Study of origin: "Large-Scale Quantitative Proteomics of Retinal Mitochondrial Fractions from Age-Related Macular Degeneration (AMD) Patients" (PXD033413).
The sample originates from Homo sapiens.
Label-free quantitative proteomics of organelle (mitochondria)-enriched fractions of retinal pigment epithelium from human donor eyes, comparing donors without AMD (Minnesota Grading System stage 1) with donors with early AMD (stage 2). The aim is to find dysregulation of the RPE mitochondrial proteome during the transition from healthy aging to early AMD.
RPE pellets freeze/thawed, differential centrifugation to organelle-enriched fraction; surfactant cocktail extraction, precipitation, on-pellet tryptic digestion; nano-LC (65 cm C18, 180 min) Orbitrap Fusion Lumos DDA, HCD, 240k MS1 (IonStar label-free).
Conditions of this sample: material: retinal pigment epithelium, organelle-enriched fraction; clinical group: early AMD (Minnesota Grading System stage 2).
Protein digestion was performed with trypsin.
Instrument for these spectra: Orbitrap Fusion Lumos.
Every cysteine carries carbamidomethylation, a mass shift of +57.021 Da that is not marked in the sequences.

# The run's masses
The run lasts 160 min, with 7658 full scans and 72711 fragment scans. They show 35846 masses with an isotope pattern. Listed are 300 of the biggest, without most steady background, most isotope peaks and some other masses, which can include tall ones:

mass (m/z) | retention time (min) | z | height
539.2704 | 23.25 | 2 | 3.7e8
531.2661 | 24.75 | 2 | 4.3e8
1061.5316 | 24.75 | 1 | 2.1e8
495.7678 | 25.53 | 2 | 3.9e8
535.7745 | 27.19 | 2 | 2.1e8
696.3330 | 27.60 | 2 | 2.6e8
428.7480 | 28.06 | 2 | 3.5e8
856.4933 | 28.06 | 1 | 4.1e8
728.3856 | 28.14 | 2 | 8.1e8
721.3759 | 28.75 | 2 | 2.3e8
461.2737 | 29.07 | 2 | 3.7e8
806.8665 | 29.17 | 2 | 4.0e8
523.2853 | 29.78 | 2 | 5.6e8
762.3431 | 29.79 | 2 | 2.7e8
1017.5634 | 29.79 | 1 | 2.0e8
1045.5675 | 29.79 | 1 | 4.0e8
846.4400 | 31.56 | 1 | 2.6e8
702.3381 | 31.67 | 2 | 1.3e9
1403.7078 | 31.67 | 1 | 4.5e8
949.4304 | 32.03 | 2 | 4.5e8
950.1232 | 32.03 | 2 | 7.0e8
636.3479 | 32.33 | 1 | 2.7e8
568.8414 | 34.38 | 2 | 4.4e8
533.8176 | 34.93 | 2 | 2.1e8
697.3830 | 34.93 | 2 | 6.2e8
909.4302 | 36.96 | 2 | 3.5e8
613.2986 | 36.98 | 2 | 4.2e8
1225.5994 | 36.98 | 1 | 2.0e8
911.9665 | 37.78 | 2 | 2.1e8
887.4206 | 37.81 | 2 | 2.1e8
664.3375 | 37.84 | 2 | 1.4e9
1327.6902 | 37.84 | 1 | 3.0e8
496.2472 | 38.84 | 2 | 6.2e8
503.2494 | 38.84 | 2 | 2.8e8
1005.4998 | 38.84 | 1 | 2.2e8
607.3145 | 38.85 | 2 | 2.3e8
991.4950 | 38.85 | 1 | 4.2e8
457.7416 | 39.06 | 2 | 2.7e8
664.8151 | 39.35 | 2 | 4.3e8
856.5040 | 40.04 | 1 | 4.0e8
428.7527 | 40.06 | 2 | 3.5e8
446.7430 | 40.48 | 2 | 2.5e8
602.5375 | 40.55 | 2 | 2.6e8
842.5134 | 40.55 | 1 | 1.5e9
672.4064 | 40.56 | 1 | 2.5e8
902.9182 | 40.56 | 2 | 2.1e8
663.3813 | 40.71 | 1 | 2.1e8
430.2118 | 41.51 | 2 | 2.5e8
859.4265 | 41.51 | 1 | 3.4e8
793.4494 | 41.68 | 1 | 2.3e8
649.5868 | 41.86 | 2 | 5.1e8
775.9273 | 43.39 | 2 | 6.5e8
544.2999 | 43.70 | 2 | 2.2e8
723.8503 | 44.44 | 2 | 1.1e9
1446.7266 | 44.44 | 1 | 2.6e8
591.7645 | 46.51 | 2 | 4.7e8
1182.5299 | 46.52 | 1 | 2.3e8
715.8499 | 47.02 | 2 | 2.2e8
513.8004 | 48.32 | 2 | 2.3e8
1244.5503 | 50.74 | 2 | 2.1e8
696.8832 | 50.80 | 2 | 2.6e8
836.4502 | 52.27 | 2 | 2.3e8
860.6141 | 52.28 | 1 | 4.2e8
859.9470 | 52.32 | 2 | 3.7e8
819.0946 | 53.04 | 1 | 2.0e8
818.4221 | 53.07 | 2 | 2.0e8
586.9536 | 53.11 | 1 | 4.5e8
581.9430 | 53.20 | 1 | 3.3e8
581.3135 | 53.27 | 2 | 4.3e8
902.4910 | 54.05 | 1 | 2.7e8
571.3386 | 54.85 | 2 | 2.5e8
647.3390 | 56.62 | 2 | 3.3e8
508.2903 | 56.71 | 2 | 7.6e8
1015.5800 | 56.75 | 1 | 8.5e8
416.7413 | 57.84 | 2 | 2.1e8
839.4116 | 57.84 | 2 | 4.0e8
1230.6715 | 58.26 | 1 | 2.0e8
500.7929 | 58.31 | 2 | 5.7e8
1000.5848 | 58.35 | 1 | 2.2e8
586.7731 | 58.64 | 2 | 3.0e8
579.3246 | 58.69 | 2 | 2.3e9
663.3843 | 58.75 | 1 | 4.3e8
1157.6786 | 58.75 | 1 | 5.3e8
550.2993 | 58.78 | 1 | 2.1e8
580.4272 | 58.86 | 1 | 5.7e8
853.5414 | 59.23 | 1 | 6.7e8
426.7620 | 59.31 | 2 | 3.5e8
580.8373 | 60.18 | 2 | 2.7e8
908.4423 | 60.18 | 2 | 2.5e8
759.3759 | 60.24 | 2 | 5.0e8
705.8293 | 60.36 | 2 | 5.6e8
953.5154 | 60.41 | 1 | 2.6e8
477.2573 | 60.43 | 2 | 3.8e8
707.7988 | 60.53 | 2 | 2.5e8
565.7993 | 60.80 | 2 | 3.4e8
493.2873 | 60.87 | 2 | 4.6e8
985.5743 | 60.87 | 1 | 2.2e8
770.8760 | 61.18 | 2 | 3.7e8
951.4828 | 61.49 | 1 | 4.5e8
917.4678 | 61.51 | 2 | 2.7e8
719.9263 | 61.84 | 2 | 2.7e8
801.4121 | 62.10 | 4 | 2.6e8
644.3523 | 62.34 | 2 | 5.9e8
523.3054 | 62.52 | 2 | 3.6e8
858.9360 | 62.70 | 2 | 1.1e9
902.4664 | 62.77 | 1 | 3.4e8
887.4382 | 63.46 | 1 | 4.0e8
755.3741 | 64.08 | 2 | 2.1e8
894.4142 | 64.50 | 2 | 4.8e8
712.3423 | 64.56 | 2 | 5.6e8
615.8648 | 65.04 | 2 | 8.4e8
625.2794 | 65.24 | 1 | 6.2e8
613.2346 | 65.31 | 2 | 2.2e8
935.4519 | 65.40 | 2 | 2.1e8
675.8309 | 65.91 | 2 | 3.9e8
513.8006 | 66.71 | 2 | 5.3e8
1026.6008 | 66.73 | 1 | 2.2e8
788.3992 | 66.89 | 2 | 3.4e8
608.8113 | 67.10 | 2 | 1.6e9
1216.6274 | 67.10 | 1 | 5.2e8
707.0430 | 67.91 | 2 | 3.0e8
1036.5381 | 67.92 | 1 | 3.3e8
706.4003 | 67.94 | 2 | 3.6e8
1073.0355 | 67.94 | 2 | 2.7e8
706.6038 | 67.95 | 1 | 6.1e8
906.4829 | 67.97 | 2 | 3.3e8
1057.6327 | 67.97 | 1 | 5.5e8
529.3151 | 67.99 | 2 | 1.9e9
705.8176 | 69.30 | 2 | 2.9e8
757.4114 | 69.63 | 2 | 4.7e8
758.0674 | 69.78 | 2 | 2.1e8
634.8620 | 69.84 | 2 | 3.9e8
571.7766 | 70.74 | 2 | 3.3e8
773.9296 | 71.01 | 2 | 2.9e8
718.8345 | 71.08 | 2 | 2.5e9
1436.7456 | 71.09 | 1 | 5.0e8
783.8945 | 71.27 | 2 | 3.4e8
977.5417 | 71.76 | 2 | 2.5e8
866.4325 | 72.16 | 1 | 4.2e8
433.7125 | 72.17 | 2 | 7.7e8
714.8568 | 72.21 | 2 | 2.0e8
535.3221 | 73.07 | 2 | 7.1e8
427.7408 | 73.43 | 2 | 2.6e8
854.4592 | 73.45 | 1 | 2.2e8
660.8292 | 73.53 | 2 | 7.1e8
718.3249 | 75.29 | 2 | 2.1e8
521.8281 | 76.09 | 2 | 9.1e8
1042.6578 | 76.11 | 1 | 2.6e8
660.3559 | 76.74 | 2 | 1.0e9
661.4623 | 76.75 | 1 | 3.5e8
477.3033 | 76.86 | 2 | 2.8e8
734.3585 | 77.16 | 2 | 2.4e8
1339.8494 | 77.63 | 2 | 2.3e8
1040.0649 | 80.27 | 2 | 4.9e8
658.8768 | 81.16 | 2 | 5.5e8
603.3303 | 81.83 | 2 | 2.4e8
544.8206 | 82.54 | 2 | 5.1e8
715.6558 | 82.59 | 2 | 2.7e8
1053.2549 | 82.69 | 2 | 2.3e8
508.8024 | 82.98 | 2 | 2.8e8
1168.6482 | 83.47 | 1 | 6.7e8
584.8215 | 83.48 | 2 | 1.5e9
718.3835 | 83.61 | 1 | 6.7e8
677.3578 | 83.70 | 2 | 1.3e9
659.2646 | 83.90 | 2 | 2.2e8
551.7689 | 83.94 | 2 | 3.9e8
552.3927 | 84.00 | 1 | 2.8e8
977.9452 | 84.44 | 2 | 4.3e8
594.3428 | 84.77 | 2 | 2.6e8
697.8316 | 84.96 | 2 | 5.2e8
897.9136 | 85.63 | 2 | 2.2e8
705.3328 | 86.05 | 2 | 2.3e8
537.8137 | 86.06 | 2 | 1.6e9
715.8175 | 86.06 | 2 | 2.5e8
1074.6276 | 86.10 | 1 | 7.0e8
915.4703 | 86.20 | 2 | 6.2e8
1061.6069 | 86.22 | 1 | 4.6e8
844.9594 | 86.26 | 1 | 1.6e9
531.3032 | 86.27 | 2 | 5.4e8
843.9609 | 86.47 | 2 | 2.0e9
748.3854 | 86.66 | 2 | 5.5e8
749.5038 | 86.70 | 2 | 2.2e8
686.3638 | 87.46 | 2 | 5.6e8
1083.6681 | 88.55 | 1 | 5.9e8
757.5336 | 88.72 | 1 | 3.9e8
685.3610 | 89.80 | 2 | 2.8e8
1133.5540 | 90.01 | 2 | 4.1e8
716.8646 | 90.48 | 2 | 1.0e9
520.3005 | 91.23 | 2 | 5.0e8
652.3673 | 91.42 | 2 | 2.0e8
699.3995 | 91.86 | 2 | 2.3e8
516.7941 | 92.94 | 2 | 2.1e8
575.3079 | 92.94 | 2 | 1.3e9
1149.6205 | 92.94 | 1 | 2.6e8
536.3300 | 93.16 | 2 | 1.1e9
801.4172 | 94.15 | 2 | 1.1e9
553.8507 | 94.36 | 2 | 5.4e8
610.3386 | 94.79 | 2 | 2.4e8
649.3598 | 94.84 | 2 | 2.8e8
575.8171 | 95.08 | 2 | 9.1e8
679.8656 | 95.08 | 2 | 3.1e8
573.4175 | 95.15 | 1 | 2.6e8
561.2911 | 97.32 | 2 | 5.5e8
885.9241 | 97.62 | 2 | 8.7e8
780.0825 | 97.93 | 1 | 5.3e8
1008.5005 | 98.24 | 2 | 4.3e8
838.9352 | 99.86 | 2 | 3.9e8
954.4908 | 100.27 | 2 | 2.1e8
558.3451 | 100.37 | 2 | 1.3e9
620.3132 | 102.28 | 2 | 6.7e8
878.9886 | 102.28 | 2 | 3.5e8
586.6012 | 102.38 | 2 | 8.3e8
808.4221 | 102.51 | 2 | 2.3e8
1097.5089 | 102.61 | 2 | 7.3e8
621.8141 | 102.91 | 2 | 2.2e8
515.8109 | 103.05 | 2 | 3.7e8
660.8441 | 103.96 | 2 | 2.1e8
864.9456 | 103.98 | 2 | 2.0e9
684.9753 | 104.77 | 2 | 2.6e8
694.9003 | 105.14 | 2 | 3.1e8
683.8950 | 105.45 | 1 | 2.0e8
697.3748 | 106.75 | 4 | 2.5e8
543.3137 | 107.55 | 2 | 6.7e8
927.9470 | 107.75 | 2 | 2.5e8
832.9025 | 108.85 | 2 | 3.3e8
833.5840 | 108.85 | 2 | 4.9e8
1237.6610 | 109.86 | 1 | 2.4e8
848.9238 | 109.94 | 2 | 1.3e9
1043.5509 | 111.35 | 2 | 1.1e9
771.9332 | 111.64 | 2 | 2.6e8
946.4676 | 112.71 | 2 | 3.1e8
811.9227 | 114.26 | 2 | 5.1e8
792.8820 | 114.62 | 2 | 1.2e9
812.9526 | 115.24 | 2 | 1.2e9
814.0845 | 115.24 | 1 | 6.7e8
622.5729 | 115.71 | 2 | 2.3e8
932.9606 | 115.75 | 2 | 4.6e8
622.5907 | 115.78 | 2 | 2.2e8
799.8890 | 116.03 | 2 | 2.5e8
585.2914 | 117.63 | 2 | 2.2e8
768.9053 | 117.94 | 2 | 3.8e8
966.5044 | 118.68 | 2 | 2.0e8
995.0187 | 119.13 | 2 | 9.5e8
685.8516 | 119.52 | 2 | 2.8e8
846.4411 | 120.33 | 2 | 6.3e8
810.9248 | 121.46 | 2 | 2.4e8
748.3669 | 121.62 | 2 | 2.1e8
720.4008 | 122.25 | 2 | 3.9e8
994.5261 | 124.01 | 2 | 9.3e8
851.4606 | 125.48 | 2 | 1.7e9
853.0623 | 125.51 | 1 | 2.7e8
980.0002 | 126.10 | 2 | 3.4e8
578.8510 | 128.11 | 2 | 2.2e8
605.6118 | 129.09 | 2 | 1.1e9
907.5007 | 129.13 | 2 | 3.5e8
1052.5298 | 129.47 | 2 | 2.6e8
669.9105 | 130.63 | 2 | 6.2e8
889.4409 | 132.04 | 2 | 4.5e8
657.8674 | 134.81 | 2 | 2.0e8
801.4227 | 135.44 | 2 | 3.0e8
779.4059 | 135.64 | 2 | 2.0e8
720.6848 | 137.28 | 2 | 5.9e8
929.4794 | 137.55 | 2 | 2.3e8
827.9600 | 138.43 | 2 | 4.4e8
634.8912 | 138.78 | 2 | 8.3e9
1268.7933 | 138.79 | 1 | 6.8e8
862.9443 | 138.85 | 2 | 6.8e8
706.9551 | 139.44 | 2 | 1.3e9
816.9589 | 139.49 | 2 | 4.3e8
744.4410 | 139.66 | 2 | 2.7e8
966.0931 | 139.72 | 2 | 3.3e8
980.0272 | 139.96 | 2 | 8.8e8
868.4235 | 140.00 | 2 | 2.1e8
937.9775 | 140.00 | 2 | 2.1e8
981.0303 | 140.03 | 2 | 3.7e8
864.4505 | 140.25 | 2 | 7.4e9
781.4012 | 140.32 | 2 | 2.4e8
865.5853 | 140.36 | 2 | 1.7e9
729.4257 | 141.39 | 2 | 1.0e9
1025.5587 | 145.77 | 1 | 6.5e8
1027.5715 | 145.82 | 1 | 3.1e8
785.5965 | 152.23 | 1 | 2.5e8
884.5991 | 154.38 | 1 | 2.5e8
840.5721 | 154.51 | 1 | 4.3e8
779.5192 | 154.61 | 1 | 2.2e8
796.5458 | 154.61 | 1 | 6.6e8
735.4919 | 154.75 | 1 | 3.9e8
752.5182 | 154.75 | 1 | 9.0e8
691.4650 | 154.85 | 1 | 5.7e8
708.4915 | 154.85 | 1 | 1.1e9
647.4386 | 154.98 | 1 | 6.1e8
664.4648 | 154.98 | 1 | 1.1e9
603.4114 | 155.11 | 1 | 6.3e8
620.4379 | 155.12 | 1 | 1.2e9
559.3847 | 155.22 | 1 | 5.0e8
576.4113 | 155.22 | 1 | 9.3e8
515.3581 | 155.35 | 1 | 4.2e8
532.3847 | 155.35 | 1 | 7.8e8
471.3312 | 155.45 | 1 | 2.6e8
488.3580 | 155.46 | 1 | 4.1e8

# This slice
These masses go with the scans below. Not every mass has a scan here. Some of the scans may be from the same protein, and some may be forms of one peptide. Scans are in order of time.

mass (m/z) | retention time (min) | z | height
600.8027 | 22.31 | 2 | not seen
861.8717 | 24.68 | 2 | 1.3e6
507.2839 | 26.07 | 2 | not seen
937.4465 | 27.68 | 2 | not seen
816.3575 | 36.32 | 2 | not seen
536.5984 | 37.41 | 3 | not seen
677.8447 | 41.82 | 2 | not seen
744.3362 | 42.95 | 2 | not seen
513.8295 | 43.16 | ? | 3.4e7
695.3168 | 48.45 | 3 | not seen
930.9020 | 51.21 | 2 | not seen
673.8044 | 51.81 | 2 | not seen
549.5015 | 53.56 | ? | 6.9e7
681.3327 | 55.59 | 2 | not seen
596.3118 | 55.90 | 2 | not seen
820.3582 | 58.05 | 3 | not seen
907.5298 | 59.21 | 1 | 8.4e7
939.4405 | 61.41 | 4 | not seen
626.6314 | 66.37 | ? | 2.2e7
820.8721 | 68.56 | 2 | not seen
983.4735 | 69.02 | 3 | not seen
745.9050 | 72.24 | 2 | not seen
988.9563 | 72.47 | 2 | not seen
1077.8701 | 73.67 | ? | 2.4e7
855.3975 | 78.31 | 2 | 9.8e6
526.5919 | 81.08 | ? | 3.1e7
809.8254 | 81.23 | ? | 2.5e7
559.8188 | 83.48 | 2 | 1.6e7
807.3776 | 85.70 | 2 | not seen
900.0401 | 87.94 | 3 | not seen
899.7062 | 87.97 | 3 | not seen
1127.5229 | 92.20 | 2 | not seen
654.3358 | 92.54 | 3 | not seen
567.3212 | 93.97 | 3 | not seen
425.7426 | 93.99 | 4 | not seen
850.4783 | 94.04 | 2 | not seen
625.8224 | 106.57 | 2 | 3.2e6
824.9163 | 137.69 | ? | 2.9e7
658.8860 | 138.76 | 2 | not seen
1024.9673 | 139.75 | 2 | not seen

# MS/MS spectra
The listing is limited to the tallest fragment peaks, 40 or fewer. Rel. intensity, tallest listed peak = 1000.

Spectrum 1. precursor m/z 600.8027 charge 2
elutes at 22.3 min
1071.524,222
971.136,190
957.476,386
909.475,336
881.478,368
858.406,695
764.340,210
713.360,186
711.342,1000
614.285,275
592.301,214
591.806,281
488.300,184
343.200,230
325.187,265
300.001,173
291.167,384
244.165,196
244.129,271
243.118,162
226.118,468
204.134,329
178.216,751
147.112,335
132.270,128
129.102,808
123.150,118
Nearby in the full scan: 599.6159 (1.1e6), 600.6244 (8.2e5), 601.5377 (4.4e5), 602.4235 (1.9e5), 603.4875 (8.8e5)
Leading candidate: DKVFPHNESK - 99%
Source protein: Oxygen-regulated protein 1 (RP1, P56715)
Interpreted peaks: y1 at 147.112, y5 at 614.285, y6 at 711.342, y7 at 858.406, y8 at 957.476, b2 at 244.129, b3 at 343.200, y1-H2O at 129.102, b2-H2O at 226.118, b3-H2O at 325.187, precursor-H2O++ at 591.806, precursor-NH3++ at 592.301

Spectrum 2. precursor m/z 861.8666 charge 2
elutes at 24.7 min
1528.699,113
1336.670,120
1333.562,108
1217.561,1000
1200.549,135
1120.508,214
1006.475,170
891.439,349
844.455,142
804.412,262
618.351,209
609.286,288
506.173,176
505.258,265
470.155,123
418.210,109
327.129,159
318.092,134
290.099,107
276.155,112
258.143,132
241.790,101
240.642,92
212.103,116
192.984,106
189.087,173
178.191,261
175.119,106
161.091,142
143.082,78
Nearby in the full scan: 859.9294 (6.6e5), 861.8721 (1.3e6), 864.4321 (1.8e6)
Leading candidate: TSSDDPNDSGELTQEK - 99%
Source protein: Oxygen-regulated protein 1 (RP1, P56715)
Interpreted peaks: y2 at 276.155, y4 at 505.258, y5 at 618.351, y7 at 804.412, y8 at 891.439, y9 at 1006.475, y10 at 1120.508, y11 at 1217.561, y11++ at 609.286, b2 at 189.087, b5 at 506.173, y2-H2O at 258.143, y11-NH3 at 1200.549, a2 at 161.091, int(PN) at 212.103, int(SSD) at 290.099, int(SDD) at 318.092, int(DPN) at 327.129

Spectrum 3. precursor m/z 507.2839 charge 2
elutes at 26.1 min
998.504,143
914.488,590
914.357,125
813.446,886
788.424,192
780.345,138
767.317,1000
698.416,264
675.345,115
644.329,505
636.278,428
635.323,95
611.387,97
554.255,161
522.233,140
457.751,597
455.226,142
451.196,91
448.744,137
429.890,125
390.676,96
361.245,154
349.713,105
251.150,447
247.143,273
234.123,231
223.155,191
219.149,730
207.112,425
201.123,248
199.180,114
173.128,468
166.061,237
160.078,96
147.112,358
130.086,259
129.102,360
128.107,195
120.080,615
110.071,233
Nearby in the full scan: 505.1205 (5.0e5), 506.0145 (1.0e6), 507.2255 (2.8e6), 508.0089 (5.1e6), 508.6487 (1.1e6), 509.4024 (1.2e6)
Leading candidate: VTDSHITLK - 99%
Source protein: Oxygen-regulated protein 1 (RP1, P56715)
Interpreted peaks: y1 at 147.112, y3 at 361.245, y5 at 611.387, y6 at 698.416, y6++ at 349.713, y7 at 813.446, y8 at 914.488, y8++ at 457.751, b2 at 201.123, y1-H2O at 129.102, y1-NH3 at 130.086, y8-H2O++ at 448.744, b5-H2O at 522.233, a2 at 173.128, imm H at 110.071

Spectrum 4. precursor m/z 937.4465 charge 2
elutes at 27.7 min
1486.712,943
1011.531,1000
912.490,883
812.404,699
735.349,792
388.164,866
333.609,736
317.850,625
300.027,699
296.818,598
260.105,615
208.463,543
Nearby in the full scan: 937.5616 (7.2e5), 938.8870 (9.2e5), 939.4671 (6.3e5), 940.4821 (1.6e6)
Leading candidate: MQQMSEQVHTLREEK - 90%
Source protein: Golgin subfamily A member 2 (GOLGA2, Q08379)
Interpreted peaks: y7 at 912.490, y12 at 1486.712, b2 at 260.105, b3 at 388.164, b12++ at 735.349

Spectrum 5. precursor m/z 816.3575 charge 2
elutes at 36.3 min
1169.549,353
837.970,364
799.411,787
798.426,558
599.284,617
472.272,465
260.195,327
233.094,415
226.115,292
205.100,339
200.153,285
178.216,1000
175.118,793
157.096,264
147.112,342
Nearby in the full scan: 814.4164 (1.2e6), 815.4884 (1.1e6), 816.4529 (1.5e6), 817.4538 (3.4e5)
Leading candidate: TMETGSYSESSPDLK - 90%
Source protein: Oxygen-regulated protein 1 (RP1, P56715)
Interpreted peaks: y1 at 147.112, y2 at 260.195, y4 at 472.272, b2 at 233.094, a2 at 205.100

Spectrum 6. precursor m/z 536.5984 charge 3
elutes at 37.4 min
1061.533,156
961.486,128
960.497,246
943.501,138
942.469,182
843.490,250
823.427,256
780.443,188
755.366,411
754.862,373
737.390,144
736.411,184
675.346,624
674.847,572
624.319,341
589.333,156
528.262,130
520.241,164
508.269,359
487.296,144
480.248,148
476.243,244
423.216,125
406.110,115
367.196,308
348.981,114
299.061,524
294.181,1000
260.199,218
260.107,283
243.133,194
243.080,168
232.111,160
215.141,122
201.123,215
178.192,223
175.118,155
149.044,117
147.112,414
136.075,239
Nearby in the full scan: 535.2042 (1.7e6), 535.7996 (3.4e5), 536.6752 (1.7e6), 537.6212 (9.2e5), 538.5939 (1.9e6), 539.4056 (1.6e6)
Leading candidate: VCTSVTHSFISAGNK - 99%
Source protein: Oxygen-regulated protein 1 (RP1, P56715)
Interpreted peaks: y1 at 147.112, y5 at 476.243, y6 at 589.333, y7 at 736.411, y8 at 823.427, y9 at 960.497, y10 at 1061.533, y12++ at 624.319, y13++ at 674.847, y14++ at 754.862, b2 at 260.107, y9-H2O at 942.469, a2 at 232.111, y13++ iso1 at 675.346, y14++ iso1 at 755.366

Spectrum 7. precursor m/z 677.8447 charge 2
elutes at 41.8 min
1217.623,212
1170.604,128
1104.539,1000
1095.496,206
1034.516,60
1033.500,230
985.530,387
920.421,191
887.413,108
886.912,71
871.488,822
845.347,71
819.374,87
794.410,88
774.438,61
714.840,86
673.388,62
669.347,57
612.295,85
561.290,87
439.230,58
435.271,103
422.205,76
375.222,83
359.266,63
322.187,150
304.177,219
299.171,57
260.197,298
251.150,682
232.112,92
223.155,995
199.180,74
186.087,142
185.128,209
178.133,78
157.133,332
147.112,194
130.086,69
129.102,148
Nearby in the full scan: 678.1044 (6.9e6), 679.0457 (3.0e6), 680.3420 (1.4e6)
Leading candidate: HIAITEEADDLK - 99%
Source protein: Oxygen-regulated protein 1 (RP1, P56715)
Interpreted peaks: y1 at 147.112, y2 at 260.197, y3 at 375.222, y5 at 561.290, y7 at 819.374, y8 at 920.421, y9 at 1033.500, y10 at 1104.539, y11 at 1217.623, b2 at 251.150, b3 at 322.187, b4 at 435.271, b7 at 794.410, b10 at 1095.496, y1-H2O at 129.102, y1-NH3 at 130.086, b3-H2O at 304.177, a2 at 223.155, int(IA-CO) at 157.133, int(IA) at 185.128

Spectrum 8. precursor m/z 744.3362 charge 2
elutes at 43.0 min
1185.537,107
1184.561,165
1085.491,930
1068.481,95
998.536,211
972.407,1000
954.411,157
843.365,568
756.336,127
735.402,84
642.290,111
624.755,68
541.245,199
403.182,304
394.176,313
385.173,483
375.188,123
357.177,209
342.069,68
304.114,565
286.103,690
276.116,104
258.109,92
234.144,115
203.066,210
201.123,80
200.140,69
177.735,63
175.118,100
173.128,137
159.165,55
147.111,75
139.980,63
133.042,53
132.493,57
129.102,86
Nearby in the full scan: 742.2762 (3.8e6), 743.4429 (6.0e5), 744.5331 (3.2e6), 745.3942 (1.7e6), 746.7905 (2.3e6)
Leading candidate: SDTVIESNTFCSK - 99%
Source protein: Oxygen-regulated protein 1 (RP1, P56715)
Interpreted peaks: y1 at 147.111, y2 at 234.144, y3 at 394.176, y4 at 541.245, y5 at 642.290, y6 at 756.336, y7 at 843.365, y8 at 972.407, y9 at 1085.491, y10 at 1184.561, b2 at 203.066, b3 at 304.114, b4 at 403.182, y1-H2O at 129.102, b3-H2O at 286.103, b4-H2O at 385.173, a3 at 276.116, a4 at 375.188, int(TV-CO) at 173.128, int(TV) at 201.123, imm C(cam) at 133.042

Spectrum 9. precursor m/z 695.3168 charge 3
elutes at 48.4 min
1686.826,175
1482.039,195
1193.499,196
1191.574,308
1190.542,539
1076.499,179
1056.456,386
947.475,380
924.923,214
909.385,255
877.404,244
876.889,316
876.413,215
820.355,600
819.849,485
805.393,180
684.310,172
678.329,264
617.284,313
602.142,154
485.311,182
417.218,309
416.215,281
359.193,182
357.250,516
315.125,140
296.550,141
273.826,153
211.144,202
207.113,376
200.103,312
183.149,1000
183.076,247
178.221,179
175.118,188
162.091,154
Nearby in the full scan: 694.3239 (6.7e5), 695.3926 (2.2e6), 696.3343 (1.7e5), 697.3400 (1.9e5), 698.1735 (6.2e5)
Leading candidate: FSPISADATHFSSNNSGTDK as its M+1 isotope - 90%
Source protein: Oxygen-regulated protein 1 (RP1, P56715)
Interpreted peaks: y9 at 909.385, y10 at 1056.456, y11 at 1193.499, y16++ at 819.849, y17++ at 876.413, y18++ at 924.923, a2 at 207.113, y16++ iso1 at 820.355

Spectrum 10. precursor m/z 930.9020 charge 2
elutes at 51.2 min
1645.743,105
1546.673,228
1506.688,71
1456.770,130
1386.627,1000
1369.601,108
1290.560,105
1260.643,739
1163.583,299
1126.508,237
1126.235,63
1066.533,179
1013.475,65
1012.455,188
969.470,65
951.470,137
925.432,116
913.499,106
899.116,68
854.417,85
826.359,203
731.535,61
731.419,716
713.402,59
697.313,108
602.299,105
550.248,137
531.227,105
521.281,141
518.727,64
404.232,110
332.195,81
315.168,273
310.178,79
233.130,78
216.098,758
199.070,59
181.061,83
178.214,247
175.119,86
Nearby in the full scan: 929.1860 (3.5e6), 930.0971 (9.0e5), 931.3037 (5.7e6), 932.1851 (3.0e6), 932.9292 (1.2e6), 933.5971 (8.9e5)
Leading candidate: SQVCPYNSVEFQCSR - 99%
Source protein: Oxygen-regulated protein 1 (RP1, P56715)
Interpreted peaks: y1 at 175.119, y4 at 550.248, y5 at 697.313, y6 at 826.359, y7 at 925.432, y8 at 1012.455, y9 at 1126.508, y11 at 1386.627, y12 at 1546.673, y13 at 1645.743, b2 at 216.098, b3 at 315.168, y11-NH3 at 1369.601, b2-NH3 at 199.070
Probable second peptide in the scan: VKQDMPPPGGYGPIDYK (2+, m/z 931.46): y2 at 310.178, b5 at 602.299, y9 at 969.470, y10 at 1066.533, y11 at 1163.583, y12 at 1260.643

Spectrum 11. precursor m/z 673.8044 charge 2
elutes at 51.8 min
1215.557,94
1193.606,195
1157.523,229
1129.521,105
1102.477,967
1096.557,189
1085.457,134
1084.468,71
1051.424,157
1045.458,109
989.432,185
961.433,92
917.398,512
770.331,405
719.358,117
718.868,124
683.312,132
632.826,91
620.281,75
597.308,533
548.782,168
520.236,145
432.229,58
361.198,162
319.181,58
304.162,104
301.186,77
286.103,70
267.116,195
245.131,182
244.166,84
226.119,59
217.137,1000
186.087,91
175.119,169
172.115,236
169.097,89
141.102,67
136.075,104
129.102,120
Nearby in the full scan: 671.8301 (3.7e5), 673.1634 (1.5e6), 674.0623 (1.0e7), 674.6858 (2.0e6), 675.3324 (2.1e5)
Leading candidate: MIGQFSYSEER - 99%
Source protein: Oxygen-regulated protein 1 (RP1, P56715)
Interpreted peaks: y1 at 175.119, y2 at 304.162, y4 at 520.236, y6 at 770.331, y7 at 917.398, y8 at 1045.458, y9 at 1102.477, y10 at 1215.557, b2 at 245.131, y9-H2O at 1084.468, y9-NH3 at 1085.457, a2 at 217.137, int(GQ) at 186.087, imm Y at 136.075
Probable second peptide in the scan: SSEVWRDEPAVATAPPGRPQEMGPK (4+, m/z 673.83): y2 at 244.166, y3 at 301.186, y4 at 432.229, b8 at 989.432, y10 at 1096.557, b10 at 1157.523, y11 at 1193.606

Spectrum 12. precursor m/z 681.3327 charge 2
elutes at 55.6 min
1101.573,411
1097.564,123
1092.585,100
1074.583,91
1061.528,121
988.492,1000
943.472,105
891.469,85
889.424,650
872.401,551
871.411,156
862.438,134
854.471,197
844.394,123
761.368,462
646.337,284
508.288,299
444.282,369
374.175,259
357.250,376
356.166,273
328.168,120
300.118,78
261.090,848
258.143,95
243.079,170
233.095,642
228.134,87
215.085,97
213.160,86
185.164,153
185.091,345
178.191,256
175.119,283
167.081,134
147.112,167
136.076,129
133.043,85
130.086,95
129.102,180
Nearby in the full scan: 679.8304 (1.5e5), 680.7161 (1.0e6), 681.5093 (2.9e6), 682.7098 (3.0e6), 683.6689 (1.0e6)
Leading candidate: EMIVQDSDSPLK - 99%
Source protein: Oxygen-regulated protein 1 (RP1, P56715)
Interpreted peaks: y1 at 147.112, y3 at 357.250, y4 at 444.282, y6 at 646.337, y7 at 761.368, y8 at 889.424, y9 at 988.492, y10 at 1101.573, b2 at 261.090, b3 at 374.175, y1-H2O at 129.102, y1-NH3 at 130.086, y8-H2O at 871.411, y8-NH3 at 872.401, b2-H2O at 243.079, b3-H2O at 356.166, a2 at 233.095, int(SP-H2O) at 167.081, int(SP) at 185.091, int(IV-CO) at 185.164, int(IV) at 213.160, int(VQ) at 228.134, int(DSP) at 300.118

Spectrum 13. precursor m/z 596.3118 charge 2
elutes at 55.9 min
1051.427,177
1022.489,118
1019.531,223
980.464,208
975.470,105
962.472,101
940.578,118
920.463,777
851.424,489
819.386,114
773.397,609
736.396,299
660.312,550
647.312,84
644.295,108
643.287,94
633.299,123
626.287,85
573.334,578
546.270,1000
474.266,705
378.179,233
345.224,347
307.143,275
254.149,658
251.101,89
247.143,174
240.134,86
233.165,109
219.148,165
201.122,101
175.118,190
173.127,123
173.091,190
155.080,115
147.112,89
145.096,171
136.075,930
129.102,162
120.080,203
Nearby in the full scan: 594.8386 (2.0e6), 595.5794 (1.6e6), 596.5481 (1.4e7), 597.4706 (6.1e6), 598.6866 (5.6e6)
Leading candidate: ATVFLNPAACK - 99%
Source protein: Acylglycerol kinase, mitochondrial (AGK, Q53H12)
Interpreted peaks: y1 at 147.112, y2 at 307.143, y3 at 378.179, y5 at 546.270, y6 at 660.312, y7 at 773.397, y8 at 920.463, y9 at 1019.531, b2 at 173.091, y1-H2O at 129.102, y6-NH3 at 643.287, b2-H2O at 155.080, b3-H2O at 254.149, a2 at 145.096, int(TV-CO) at 173.127, int(TV) at 201.122, int(VF-CO) at 219.148, int(PAA) at 240.134, int(VF) at 247.143, imm F at 120.080

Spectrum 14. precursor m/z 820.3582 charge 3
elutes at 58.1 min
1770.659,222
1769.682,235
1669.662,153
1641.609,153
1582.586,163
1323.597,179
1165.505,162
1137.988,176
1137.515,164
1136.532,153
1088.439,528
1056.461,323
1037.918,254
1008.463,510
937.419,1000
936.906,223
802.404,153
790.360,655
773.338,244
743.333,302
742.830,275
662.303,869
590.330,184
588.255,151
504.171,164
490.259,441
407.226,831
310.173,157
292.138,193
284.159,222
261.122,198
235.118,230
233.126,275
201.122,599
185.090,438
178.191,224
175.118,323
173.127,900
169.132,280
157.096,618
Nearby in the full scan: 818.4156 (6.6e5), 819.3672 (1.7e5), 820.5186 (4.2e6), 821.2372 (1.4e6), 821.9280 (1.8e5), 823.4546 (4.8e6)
Leading candidate: SPVTSDWSDYRPDSDSEQPYK - 90%
Source protein: Oxygen-regulated protein 1 (RP1, P56715)
Interpreted peaks: y2 at 310.173, y3 at 407.226, y10 at 1165.505, y12++ at 742.830, y15++ at 936.906, y17++ at 1037.918, y18++ at 1088.439, y19++ at 1137.988, b2 at 185.090, b3 at 284.159, b7 at 773.338, y14-NH3 at 1669.662, a2 at 157.096, int(DWSD) at 504.171, y12++ iso1 at 743.333
Probable second peptide in the scan: SLFPGHPHSAYEQAFQGDESVR (3+, m/z 820.38): y1 at 175.118, b2 at 201.122, y4 at 490.259, y6 at 662.303, y7 at 790.360, y9 at 1008.463, b12 at 1323.597

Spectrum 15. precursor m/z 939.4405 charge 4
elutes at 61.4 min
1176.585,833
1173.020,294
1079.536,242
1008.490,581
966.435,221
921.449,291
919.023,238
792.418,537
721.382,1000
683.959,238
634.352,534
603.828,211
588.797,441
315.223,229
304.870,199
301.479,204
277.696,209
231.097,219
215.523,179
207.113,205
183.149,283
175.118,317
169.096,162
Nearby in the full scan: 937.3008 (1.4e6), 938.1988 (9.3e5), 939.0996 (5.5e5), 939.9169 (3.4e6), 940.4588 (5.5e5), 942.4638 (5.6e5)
Leading candidate: FSPISADATHFSSNNSGTDKNISEAPASEASSTVTAR - 60%
Source protein: Oxygen-regulated protein 1 (RP1, P56715), if the peptide is right
Interpreted peaks: y1 at 175.118, y6 at 634.352, y7 at 721.382, y8 at 792.418, y9 at 921.449, y10 at 1008.490, y11 at 1079.536, y12 at 1176.585, y12++ at 588.797, a2 at 207.113, int(AP) at 169.096

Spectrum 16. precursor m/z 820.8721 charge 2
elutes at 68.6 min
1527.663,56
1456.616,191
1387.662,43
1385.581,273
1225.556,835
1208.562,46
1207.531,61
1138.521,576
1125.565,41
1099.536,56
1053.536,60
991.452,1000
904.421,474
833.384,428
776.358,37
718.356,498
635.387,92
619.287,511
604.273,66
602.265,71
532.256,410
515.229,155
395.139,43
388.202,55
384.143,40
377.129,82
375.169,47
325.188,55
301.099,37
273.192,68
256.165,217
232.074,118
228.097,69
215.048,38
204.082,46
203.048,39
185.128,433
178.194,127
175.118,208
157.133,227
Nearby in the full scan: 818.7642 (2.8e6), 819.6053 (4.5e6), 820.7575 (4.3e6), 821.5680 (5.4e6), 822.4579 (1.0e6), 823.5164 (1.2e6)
Leading candidate: LAACSFSADVSPMER - 99%
Source protein: Oxygen-regulated protein 1 (RP1, P56715)
Interpreted peaks: y1 at 175.118, y4 at 532.256, y5 at 619.287, y6 at 718.356, y7 at 833.384, y8 at 904.421, y9 at 991.452, y10 at 1138.521, y11 at 1225.556, y12 at 1385.581, y13 at 1456.616, y14 at 1527.663, b2 at 185.128, b3 at 256.165, y4-NH3 at 515.229, y5-NH3 at 602.265, y11-H2O at 1207.531, y11-H2O++ at 604.273, a2 at 157.133, int(AC-CO) at 204.082, int(AC) at 232.074, int(CSF-H2O) at 377.129, int(CSF) at 395.139

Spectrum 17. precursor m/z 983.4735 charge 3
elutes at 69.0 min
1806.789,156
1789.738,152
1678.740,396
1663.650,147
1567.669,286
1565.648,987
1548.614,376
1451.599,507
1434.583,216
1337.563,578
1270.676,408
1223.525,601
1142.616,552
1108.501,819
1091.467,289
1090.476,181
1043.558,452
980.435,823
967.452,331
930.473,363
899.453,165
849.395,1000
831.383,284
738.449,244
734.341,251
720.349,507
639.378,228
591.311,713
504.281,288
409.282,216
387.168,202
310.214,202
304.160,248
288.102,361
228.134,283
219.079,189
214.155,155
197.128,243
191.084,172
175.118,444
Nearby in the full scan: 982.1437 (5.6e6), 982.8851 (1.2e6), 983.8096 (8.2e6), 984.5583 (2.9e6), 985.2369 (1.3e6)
Leading candidate: MSSVSNKPVLVQINNNDQMEESSLER - 99%
Source protein: Oxygen-regulated protein 1 (RP1, P56715)
Interpreted peaks: y1 at 175.118, y2 at 304.160, y4 at 504.281, y5 at 591.311, y6 at 720.349, y7 at 849.395, y8 at 980.435, y9 at 1108.501, y10 at 1223.525, y11 at 1337.563, y12 at 1451.599, y13 at 1565.648, y14 at 1678.740, y15 at 1806.789, b2 at 219.079, b7 at 734.341, b9 at 930.473, b10 at 1043.558, b11 at 1142.616, b12 at 1270.676, y7-H2O at 831.383, y9-H2O at 1090.476, y9-NH3 at 1091.467, y12-NH3 at 1434.583, y13-NH3 at 1548.614, y15-NH3 at 1789.738, b3-H2O at 288.102, b4-H2O at 387.168, a2 at 191.084, int(PV) at 197.128, int(VQ) at 228.134, int(PVL) at 310.214, int(PVLV) at 409.282

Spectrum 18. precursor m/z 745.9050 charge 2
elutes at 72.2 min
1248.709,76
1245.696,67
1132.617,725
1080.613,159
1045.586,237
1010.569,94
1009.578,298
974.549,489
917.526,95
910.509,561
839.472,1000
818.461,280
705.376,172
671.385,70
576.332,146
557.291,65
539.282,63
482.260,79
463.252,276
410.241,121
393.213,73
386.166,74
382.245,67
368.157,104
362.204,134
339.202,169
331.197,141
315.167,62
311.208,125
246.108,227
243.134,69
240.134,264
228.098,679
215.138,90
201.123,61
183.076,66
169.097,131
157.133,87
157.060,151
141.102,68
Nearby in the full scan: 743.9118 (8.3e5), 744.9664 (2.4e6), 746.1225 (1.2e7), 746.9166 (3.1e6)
Leading candidate: SSAISAGVIEITSQK - 99%
Source protein: Oxygen-regulated protein 1 (RP1, P56715)
Interpreted peaks: y3 at 362.204, y4 at 463.252, y5 at 576.332, y6 at 705.376, y7 at 818.461, y8 at 917.526, y9 at 974.549, y10 at 1045.586, y11 at 1132.617, y12 at 1245.696, b3 at 246.108, b2-H2O at 157.060, b3-H2O at 228.098, int(IS) at 201.123, int(IT) at 215.138, int(SAGV) at 315.167
Probable second peptide in the scan: ELPAAVAPAGPASLAR (2+, m/z 745.92): b2 at 243.134, b5 at 482.260, y7 at 671.385, y9 at 839.472, y10 at 910.509, y11 at 1009.578, y12 at 1080.613, y14 at 1248.709

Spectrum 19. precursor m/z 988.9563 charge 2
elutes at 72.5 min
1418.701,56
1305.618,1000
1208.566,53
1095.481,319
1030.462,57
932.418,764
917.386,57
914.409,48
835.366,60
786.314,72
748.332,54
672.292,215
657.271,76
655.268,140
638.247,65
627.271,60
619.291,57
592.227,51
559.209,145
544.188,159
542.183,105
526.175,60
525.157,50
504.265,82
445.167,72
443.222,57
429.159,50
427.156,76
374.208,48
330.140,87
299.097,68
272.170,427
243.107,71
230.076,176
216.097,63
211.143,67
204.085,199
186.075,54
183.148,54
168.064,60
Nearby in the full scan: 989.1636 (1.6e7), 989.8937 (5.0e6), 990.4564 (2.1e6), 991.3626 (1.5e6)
Leading candidate: NDSQNLPIYPSEDDIEK - 99%
Source protein: Oxygen-regulated protein 1 (RP1, P56715)
Interpreted peaks: y4 at 504.265, y5 at 619.291, y6 at 748.332, y7 at 835.366, y8 at 932.418, y9 at 1095.481, y10 at 1208.566, y11 at 1305.618, y12 at 1418.701, b2 at 230.076, b4 at 445.167, b5 at 559.209, b6 at 672.292, y8-H2O at 914.409, b3-H2O at 299.097, b4-H2O at 427.156, b5-NH3 at 542.183, b6-NH3 at 655.268, int(LP-CO) at 183.148, int(LP) at 211.143, int(SQ) at 216.097, int(QN) at 243.107, int(SQN) at 330.140, int(PIY) at 374.208, int(PSED) at 429.159, int(SQNL) at 443.222, int(PSEDD) at 544.188, int(PSEDDI) at 657.271

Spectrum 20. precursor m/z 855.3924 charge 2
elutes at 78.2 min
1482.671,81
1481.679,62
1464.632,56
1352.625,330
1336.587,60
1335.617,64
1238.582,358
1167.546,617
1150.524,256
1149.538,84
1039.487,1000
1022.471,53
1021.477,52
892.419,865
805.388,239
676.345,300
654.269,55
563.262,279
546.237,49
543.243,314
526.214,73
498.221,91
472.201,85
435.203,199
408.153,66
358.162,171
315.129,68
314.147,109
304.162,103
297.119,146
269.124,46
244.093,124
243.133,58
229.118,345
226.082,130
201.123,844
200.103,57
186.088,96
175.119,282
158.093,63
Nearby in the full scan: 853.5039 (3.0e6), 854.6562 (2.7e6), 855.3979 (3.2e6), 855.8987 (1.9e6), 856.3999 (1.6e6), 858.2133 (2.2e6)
Leading candidate: DLENAQFSEIQMER - 99%
Source protein: Thiol S-methyltransferase TMT1B (TMT1B, Q6UX53)
Interpreted peaks: y1 at 175.119, y2 at 304.162, y3 at 435.203, y4 at 563.262, y5 at 676.345, y6 at 805.388, y7 at 892.419, y8 at 1039.487, y9 at 1167.546, y10 at 1238.582, y11 at 1352.625, y12 at 1481.679, b2 at 229.118, b3 at 358.162, b4 at 472.201, b5 at 543.243, y1-NH3 at 158.093, y4-NH3 at 546.237, y8-H2O at 1021.477, y8-NH3 at 1022.471, y9-H2O at 1149.538, y9-NH3 at 1150.524, y12-NH3 at 1464.632, b5-NH3 at 526.214, b6-NH3 at 654.269, a2 at 201.123, int(NA) at 186.088, int(AQ) at 200.103, int(EN-H2O) at 226.082, int(LE) at 243.133, int(EN) at 244.093, int(ENA-H2O) at 297.119, int(NAQ) at 314.147, int(ENA) at 315.129, y12 iso1 at 1482.671

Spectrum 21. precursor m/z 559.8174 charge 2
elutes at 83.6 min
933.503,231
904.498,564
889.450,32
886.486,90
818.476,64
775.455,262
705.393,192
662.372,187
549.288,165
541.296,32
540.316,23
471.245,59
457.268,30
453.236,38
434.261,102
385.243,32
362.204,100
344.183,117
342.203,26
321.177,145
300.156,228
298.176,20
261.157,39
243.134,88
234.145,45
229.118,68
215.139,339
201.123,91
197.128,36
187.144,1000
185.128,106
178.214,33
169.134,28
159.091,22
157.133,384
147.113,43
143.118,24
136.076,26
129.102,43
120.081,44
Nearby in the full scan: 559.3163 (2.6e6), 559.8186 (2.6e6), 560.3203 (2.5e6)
Leading candidate: TLELIDISSK - 99%
Source protein: Oxygen-regulated protein 1 (RP1, P56715)
Interpreted peaks: y1 at 147.113, y2 at 234.145, y3 at 321.177, y4 at 434.261, y5 at 549.288, y6 at 662.372, y7 at 775.455, y8 at 904.498, b2 at 215.139, b3 at 344.183, b4 at 457.268, y1-H2O at 129.102, y8-H2O at 886.486, b2-H2O at 197.128, a2 at 187.144, int(IS) at 201.123, int(ID) at 229.118, int(LE) at 243.134, int(LID) at 342.203, int(ELID) at 471.245

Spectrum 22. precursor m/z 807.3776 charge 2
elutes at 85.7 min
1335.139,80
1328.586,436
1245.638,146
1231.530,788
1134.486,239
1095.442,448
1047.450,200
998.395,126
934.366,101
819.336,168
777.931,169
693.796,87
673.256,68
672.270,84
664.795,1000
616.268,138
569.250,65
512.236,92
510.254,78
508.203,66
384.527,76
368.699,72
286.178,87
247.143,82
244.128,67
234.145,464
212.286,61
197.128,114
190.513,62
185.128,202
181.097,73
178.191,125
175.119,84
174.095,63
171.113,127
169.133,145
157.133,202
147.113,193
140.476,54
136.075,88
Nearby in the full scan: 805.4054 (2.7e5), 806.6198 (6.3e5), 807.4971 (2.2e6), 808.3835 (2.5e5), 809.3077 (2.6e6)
Leading candidate: LATPPSLDFCYDSK - 99%
Source protein: Oxygen-regulated protein 1 (RP1, P56715)
Interpreted peaks: y1 at 147.113, y2 at 234.145, y4 at 512.236, y5 at 672.270, y6 at 819.336, y7 at 934.366, y8 at 1047.450, y9 at 1134.486, y10 at 1231.530, y10++ at 616.268, y11 at 1328.586, y11++ at 664.795, b2 at 185.128, b3 at 286.178, a2 at 157.133, int(PPSLD) at 510.254, imm Y at 136.075

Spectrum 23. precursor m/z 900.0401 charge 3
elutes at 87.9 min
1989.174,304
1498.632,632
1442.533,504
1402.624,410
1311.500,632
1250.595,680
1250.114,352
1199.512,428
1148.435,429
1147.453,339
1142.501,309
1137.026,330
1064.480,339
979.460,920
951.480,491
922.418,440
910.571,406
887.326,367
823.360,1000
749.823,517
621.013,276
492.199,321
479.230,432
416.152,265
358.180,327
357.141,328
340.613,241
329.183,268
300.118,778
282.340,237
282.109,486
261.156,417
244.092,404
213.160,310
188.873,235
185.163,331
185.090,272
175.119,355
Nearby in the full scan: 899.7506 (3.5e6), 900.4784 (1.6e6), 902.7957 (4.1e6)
Leading candidate: ETCNPSDTFFPSDGYGVDQTSMNK as its M+1 isotope - 90%
Source protein: Oxygen-regulated protein 1 (RP1, P56715)
Interpreted peaks: y2 at 261.156, y4 at 479.230, y7 at 823.360, y8 at 922.418, y9 at 979.460, y10 at 1142.501, y14 at 1498.632, y14++ at 749.823, b8-H2O at 887.326, int(PSD-H2O) at 282.109, int(PSD) at 300.118, int(PSDG) at 357.141

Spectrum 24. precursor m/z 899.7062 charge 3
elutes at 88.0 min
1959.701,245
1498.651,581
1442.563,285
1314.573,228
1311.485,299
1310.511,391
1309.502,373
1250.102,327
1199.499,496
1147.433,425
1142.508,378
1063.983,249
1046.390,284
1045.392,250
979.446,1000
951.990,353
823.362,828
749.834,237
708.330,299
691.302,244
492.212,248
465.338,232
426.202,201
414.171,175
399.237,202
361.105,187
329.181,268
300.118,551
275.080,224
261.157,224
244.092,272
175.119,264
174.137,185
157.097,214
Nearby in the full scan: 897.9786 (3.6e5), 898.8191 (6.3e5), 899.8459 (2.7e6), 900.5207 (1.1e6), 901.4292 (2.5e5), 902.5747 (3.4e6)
Leading candidate: ETCNPSDTFFPSDGYGVDQTSMNK - 90%
Source protein: Oxygen-regulated protein 1 (RP1, P56715)
Interpreted peaks: y2 at 261.157, y6 at 708.330, y7 at 823.362, y9 at 979.446, y10 at 1142.508, y12 at 1314.573, y14 at 1498.651, y14++ at 749.834, y6-NH3 at 691.302, int(PSD) at 300.118

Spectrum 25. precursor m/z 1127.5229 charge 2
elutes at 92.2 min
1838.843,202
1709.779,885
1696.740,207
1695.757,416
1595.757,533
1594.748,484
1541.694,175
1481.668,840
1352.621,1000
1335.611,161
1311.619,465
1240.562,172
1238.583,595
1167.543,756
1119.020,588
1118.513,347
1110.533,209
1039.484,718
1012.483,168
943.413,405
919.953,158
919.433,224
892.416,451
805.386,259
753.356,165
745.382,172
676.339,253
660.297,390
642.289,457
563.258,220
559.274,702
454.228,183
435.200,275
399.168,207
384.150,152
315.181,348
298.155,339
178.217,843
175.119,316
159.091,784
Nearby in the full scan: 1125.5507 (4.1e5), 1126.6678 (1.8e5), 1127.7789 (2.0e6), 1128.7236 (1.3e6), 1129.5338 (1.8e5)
Relative to scan 20, the neutral mass is about 544.26 Da heavier. Shared peaks include that scan's y5, y6, y7, y8, y9, y10, y11 and y12.
Leading candidate: ETWKDLENAQFSEIQMER - 99%
Source protein: Thiol S-methyltransferase TMT1B (TMT1B, Q6UX53)
Interpreted peaks: y1 at 175.119, y3 at 435.200, y4 at 563.258, y5 at 676.339, y6 at 805.386, y7 at 892.416, y8 at 1039.484, y9 at 1167.543, y10 at 1238.583, y11 at 1352.621, y12 at 1481.668, y13 at 1594.748, y14 at 1709.779, y15++ at 919.433, y16++ at 1012.483, b5 at 660.297, b3-H2O at 399.168, b5-H2O at 642.289, precursor-H2O++ at 1118.513, int(WK) at 315.181, imm W at 159.091, precursor-H2O++ iso1 at 1119.020, y13 iso1 at 1595.757

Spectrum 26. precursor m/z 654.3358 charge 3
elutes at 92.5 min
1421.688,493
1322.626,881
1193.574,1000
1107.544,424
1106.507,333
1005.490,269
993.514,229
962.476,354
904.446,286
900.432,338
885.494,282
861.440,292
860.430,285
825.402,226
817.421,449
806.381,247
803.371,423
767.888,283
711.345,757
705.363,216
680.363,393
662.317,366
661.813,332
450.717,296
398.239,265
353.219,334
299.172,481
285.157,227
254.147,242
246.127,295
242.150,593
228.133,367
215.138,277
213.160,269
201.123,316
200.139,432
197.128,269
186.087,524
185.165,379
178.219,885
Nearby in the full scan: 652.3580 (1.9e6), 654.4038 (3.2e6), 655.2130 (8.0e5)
Leading candidate: AAVANLVESTTSHFGLSEK - 99%
Source protein: Oxygen-regulated protein 1 (RP1, P56715)
Interpreted peaks: y6 at 680.363, y7 at 817.421, y8 at 904.446, y9 at 1005.490, y11 at 1193.574, y12 at 1322.626, y12++ at 661.813, y13 at 1421.688, y13++ at 711.345, y14++ at 767.888, y16++ at 860.430, b3 at 242.150, int(VAN) at 285.157, int(ANL) at 299.172, int(VANL) at 398.239, y12++ iso1 at 662.317

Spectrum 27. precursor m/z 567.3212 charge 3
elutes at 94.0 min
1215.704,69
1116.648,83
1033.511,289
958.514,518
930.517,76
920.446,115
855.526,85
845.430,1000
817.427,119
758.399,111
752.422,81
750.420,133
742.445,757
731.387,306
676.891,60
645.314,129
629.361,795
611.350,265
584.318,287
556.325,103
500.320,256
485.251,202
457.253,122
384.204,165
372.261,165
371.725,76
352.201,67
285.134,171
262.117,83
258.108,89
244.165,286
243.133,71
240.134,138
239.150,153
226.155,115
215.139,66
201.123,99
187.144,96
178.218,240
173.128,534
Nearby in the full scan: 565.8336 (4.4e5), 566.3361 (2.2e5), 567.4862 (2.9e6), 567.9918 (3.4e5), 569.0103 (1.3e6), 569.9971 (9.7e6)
Leading candidate: SLFHVFNILEQKPK - 99%
Source protein: Oxygen-regulated protein 1 (RP1, P56715)
Interpreted peaks: y2 at 244.165, y3 at 372.261, y4 at 500.320, y5 at 629.361, y6 at 742.445, y6++ at 371.725, y7 at 855.526, y9 at 1116.648, y10 at 1215.704, y11++ at 676.891, y12++ at 750.420, b2 at 201.123, b4 at 485.251, b5 at 584.318, b6 at 731.387, b7 at 845.430, b8 at 958.514, y2-H2O at 226.155, y5-H2O at 611.350, a2 at 173.128, a4 at 457.253, a5 at 556.325, a8 at 930.517, int(LE-CO) at 215.139, int(LE) at 243.133, int(EQ) at 258.108, int(FN) at 262.117, int(FH) at 285.134, int(FHV) at 384.204

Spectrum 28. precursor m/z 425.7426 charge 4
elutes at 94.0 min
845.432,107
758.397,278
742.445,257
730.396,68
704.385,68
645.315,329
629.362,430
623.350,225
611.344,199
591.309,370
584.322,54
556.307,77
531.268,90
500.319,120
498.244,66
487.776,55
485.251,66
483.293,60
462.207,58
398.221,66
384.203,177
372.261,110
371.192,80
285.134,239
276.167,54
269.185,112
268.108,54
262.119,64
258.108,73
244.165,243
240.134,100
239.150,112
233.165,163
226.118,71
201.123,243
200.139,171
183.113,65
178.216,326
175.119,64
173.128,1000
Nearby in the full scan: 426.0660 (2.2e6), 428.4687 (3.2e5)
Same neutral mass as scan 27, at another charge and at about the same time. Recurring here: scan 27's b4, b5, b7, y2, y3, y4, y5 and y6.
Leading candidate: SLFHVFNILEQKPK - 99%
Source protein: Oxygen-regulated protein 1 (RP1, P56715)
Interpreted peaks: y2 at 244.165, y3 at 372.261, y4 at 500.319, y5 at 629.362, y6 at 742.445, b2 at 201.123, b4 at 485.251, b5 at 584.322, b7 at 845.432, y4-NH3 at 483.293, b2-H2O at 183.113, a2 at 173.128, int(EQ) at 258.108, int(FN) at 262.119, int(FH) at 285.134, int(LEQ) at 371.192, int(FHV) at 384.203, int(LFH) at 398.221, int(HVFN) at 498.244, int(FHVF) at 531.268

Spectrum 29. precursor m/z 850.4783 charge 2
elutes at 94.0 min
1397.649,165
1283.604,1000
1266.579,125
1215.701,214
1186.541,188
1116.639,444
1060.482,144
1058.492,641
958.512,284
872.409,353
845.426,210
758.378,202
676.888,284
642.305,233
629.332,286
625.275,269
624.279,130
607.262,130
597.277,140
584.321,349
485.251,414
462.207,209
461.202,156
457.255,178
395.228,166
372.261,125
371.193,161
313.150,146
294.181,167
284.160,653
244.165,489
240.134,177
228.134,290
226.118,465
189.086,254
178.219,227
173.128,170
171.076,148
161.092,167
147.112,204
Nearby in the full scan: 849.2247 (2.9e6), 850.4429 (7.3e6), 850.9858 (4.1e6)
The same neutral mass as scan 27, in a different charge state and at about the same time. Shared peaks include that scan's b5, b7, b8, y2, y3, y9, y10 and y11++.
Leading candidate: SLFHVFNILEQKPK - 99%
Source protein: Oxygen-regulated protein 1 (RP1, P56715)
Interpreted peaks: y1 at 147.112, y2 at 244.165, y3 at 372.261, y9 at 1116.639, y10 at 1215.701, y11++ at 676.888, b4 at 485.251, b5 at 584.321, b7 at 845.426, b8 at 958.512, a2 at 173.128, a4 at 457.255, int(LEQ) at 371.193
Probable second peptide in the scan: STLNPQWNESFTFK (2+, m/z 849.91): b2 at 189.086, y2 at 294.181, y3 at 395.228, y5 at 629.332, y7 at 872.409, y8 at 1058.492, y10 at 1283.604, y11 at 1397.649

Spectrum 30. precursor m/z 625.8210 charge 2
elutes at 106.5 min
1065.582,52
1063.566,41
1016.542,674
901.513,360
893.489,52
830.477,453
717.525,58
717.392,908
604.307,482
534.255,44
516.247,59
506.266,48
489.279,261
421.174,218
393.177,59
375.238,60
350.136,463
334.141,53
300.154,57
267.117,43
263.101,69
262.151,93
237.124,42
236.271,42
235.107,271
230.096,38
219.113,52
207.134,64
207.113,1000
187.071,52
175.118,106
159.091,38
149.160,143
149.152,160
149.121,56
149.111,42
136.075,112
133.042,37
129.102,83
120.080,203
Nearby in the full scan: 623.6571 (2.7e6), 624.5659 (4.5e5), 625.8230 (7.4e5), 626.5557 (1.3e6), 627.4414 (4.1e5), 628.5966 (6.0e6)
Leading candidate: SFDALLDNLSR - 99%
Source protein: Oxygen-regulated protein 1 (RP1, P56715)
Interpreted peaks: y1 at 175.118, y2 at 262.151, y3 at 375.238, y4 at 489.279, y5 at 604.307, y6 at 717.392, y7 at 830.477, y8 at 901.513, y9 at 1016.542, b2 at 235.107, b3 at 350.136, b4 at 421.174, b5 at 534.255, b5-H2O at 516.247, a2 at 207.113, a4 at 393.177, a5 at 506.266, int(DA) at 187.071, int(FD) at 263.101, int(DAL) at 300.154, int(FDA) at 334.141, imm F at 120.080

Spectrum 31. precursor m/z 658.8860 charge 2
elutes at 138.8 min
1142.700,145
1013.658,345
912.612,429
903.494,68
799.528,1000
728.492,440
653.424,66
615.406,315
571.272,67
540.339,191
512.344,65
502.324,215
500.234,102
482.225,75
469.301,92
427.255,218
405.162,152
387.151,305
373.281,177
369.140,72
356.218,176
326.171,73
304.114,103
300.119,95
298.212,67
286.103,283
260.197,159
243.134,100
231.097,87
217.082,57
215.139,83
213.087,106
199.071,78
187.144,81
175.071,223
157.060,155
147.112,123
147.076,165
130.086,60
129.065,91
Leading candidate: SSETLALLEILK - 99%
Source protein: Oxygen-regulated protein 1 (RP1, P56715)
Interpreted peaks: y1 at 147.112, y2 at 260.197, y3 at 373.281, y4 at 502.324, y5 at 615.406, y6 at 728.492, y7 at 799.528, y8 at 912.612, y9 at 1013.658, y10 at 1142.700, b2 at 175.071, b3 at 304.114, b4 at 405.162, y1-NH3 at 130.086, b2-H2O at 157.060, b3-H2O at 286.103, b4-H2O at 387.151, b5-H2O at 500.234, b6-H2O at 571.272, a2 at 147.076, int(TL-CO) at 187.144, int(SE-H2O) at 199.071, int(ET-H2O) at 213.087, int(TL) at 215.139, int(SE) at 217.082, int(ET) at 231.097, int(LE) at 243.134, int(LAL) at 298.212, int(LLE) at 356.218, int(ALLE) at 427.255, int(LLEI) at 469.301

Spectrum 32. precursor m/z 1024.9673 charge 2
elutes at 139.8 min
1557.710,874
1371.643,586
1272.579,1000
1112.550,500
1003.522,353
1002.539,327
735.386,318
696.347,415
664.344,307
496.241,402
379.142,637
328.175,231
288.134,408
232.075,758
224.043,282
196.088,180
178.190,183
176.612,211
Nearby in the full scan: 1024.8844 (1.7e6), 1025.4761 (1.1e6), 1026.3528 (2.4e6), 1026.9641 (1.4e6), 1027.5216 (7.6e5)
Leading candidate: ACFLGEVCSLTDTVFSDK - 90%
Source protein: Oxygen-regulated protein 1 (RP1, P56715)
Interpreted peaks: y4 at 496.241, y6 at 696.347, y10 at 1112.550, y11 at 1272.579, y12 at 1371.643, y14 at 1557.710, b2 at 232.075, b3 at 379.142

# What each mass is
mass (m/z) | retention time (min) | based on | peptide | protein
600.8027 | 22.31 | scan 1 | DKVFPHNESK | RP1
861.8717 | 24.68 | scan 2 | TSSDDPNDSGELTQEK | RP1
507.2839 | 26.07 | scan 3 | VTDSHITLK | RP1
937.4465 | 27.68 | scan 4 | MQQMSEQVHTLREEK | GOLGA2
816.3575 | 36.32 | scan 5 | TMETGSYSESSPDLK | RP1
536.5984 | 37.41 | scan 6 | VCTSVTHSFISAGNK | RP1
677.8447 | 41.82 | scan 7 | HIAITEEADDLK | RP1
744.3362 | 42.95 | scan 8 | SDTVIESNTFCSK | RP1
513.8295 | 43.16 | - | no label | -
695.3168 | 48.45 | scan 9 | FSPISADATHFSSNNSGTDK as its M+1 isotope | RP1
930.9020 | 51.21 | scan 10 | SQVCPYNSVEFQCSR | RP1
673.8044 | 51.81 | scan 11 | MIGQFSYSEER | RP1
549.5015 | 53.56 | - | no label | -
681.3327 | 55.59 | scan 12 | EMIVQDSDSPLK | RP1
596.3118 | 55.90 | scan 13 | ATVFLNPAACK | AGK
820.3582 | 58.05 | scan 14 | SPVTSDWSDYRPDSDSEQPYK | RP1
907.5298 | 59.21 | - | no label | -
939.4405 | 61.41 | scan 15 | FSPISADATHFSSNNSGTDKNISEAPASEASSTVTAR (uncertain) | RP1, if the peptide is right
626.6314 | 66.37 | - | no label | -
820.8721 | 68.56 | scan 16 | LAACSFSADVSPMER | RP1
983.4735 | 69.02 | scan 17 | MSSVSNKPVLVQINNNDQMEESSLER | RP1
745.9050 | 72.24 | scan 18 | SSAISAGVIEITSQK | RP1
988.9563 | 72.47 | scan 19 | NDSQNLPIYPSEDDIEK | RP1
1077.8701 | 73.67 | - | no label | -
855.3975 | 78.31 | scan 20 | DLENAQFSEIQMER | TMT1B
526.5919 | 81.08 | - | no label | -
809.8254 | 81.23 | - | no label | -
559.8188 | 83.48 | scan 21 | TLELIDISSK | RP1
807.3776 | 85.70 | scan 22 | LATPPSLDFCYDSK | RP1
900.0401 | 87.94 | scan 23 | ETCNPSDTFFPSDGYGVDQTSMNK as its M+1 isotope | RP1
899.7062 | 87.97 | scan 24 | ETCNPSDTFFPSDGYGVDQTSMNK | RP1
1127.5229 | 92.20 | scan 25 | ETWKDLENAQFSEIQMER | TMT1B
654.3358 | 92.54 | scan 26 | AAVANLVESTTSHFGLSEK | RP1
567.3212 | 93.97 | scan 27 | SLFHVFNILEQKPK | RP1
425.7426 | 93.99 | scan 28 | SLFHVFNILEQKPK | RP1
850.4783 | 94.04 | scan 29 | SLFHVFNILEQKPK | RP1
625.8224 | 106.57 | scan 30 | SFDALLDNLSR | RP1
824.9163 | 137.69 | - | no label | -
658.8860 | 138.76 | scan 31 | SSETLALLEILK | RP1
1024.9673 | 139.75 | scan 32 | ACFLGEVCSLTDTVFSDK | RP1

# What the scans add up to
- Scans 1, 2, 3, 5, 6, 7, 8, 9, 10, 11, 12, 14, 16, 17, 18, 19, 21, 22, 23, 24, 26, 27, 28, 29, 30, 31 and 32: 24 peptides of Oxygen-regulated protein 1 (RP1, P56715). These scans cover residues 62-72, 305-321, 382-396, 479-489, 508-533, 542-556, 605-624, 711-722, 734-746, 799-808, 818-831, 859-867, 1157-1199, 1272-1313, 1503-1512, 1532-1545, 1566-1580, 1585-1621, 1654-1668 and 1863-1877 of its 2156 residues. Scan 15 may belong here too.
- Scans 20 and 25: 2 peptides of Thiol S-methyltransferase TMT1B (TMT1B, Q6UX53). These scans cover residues 207-224 of its 244 residues.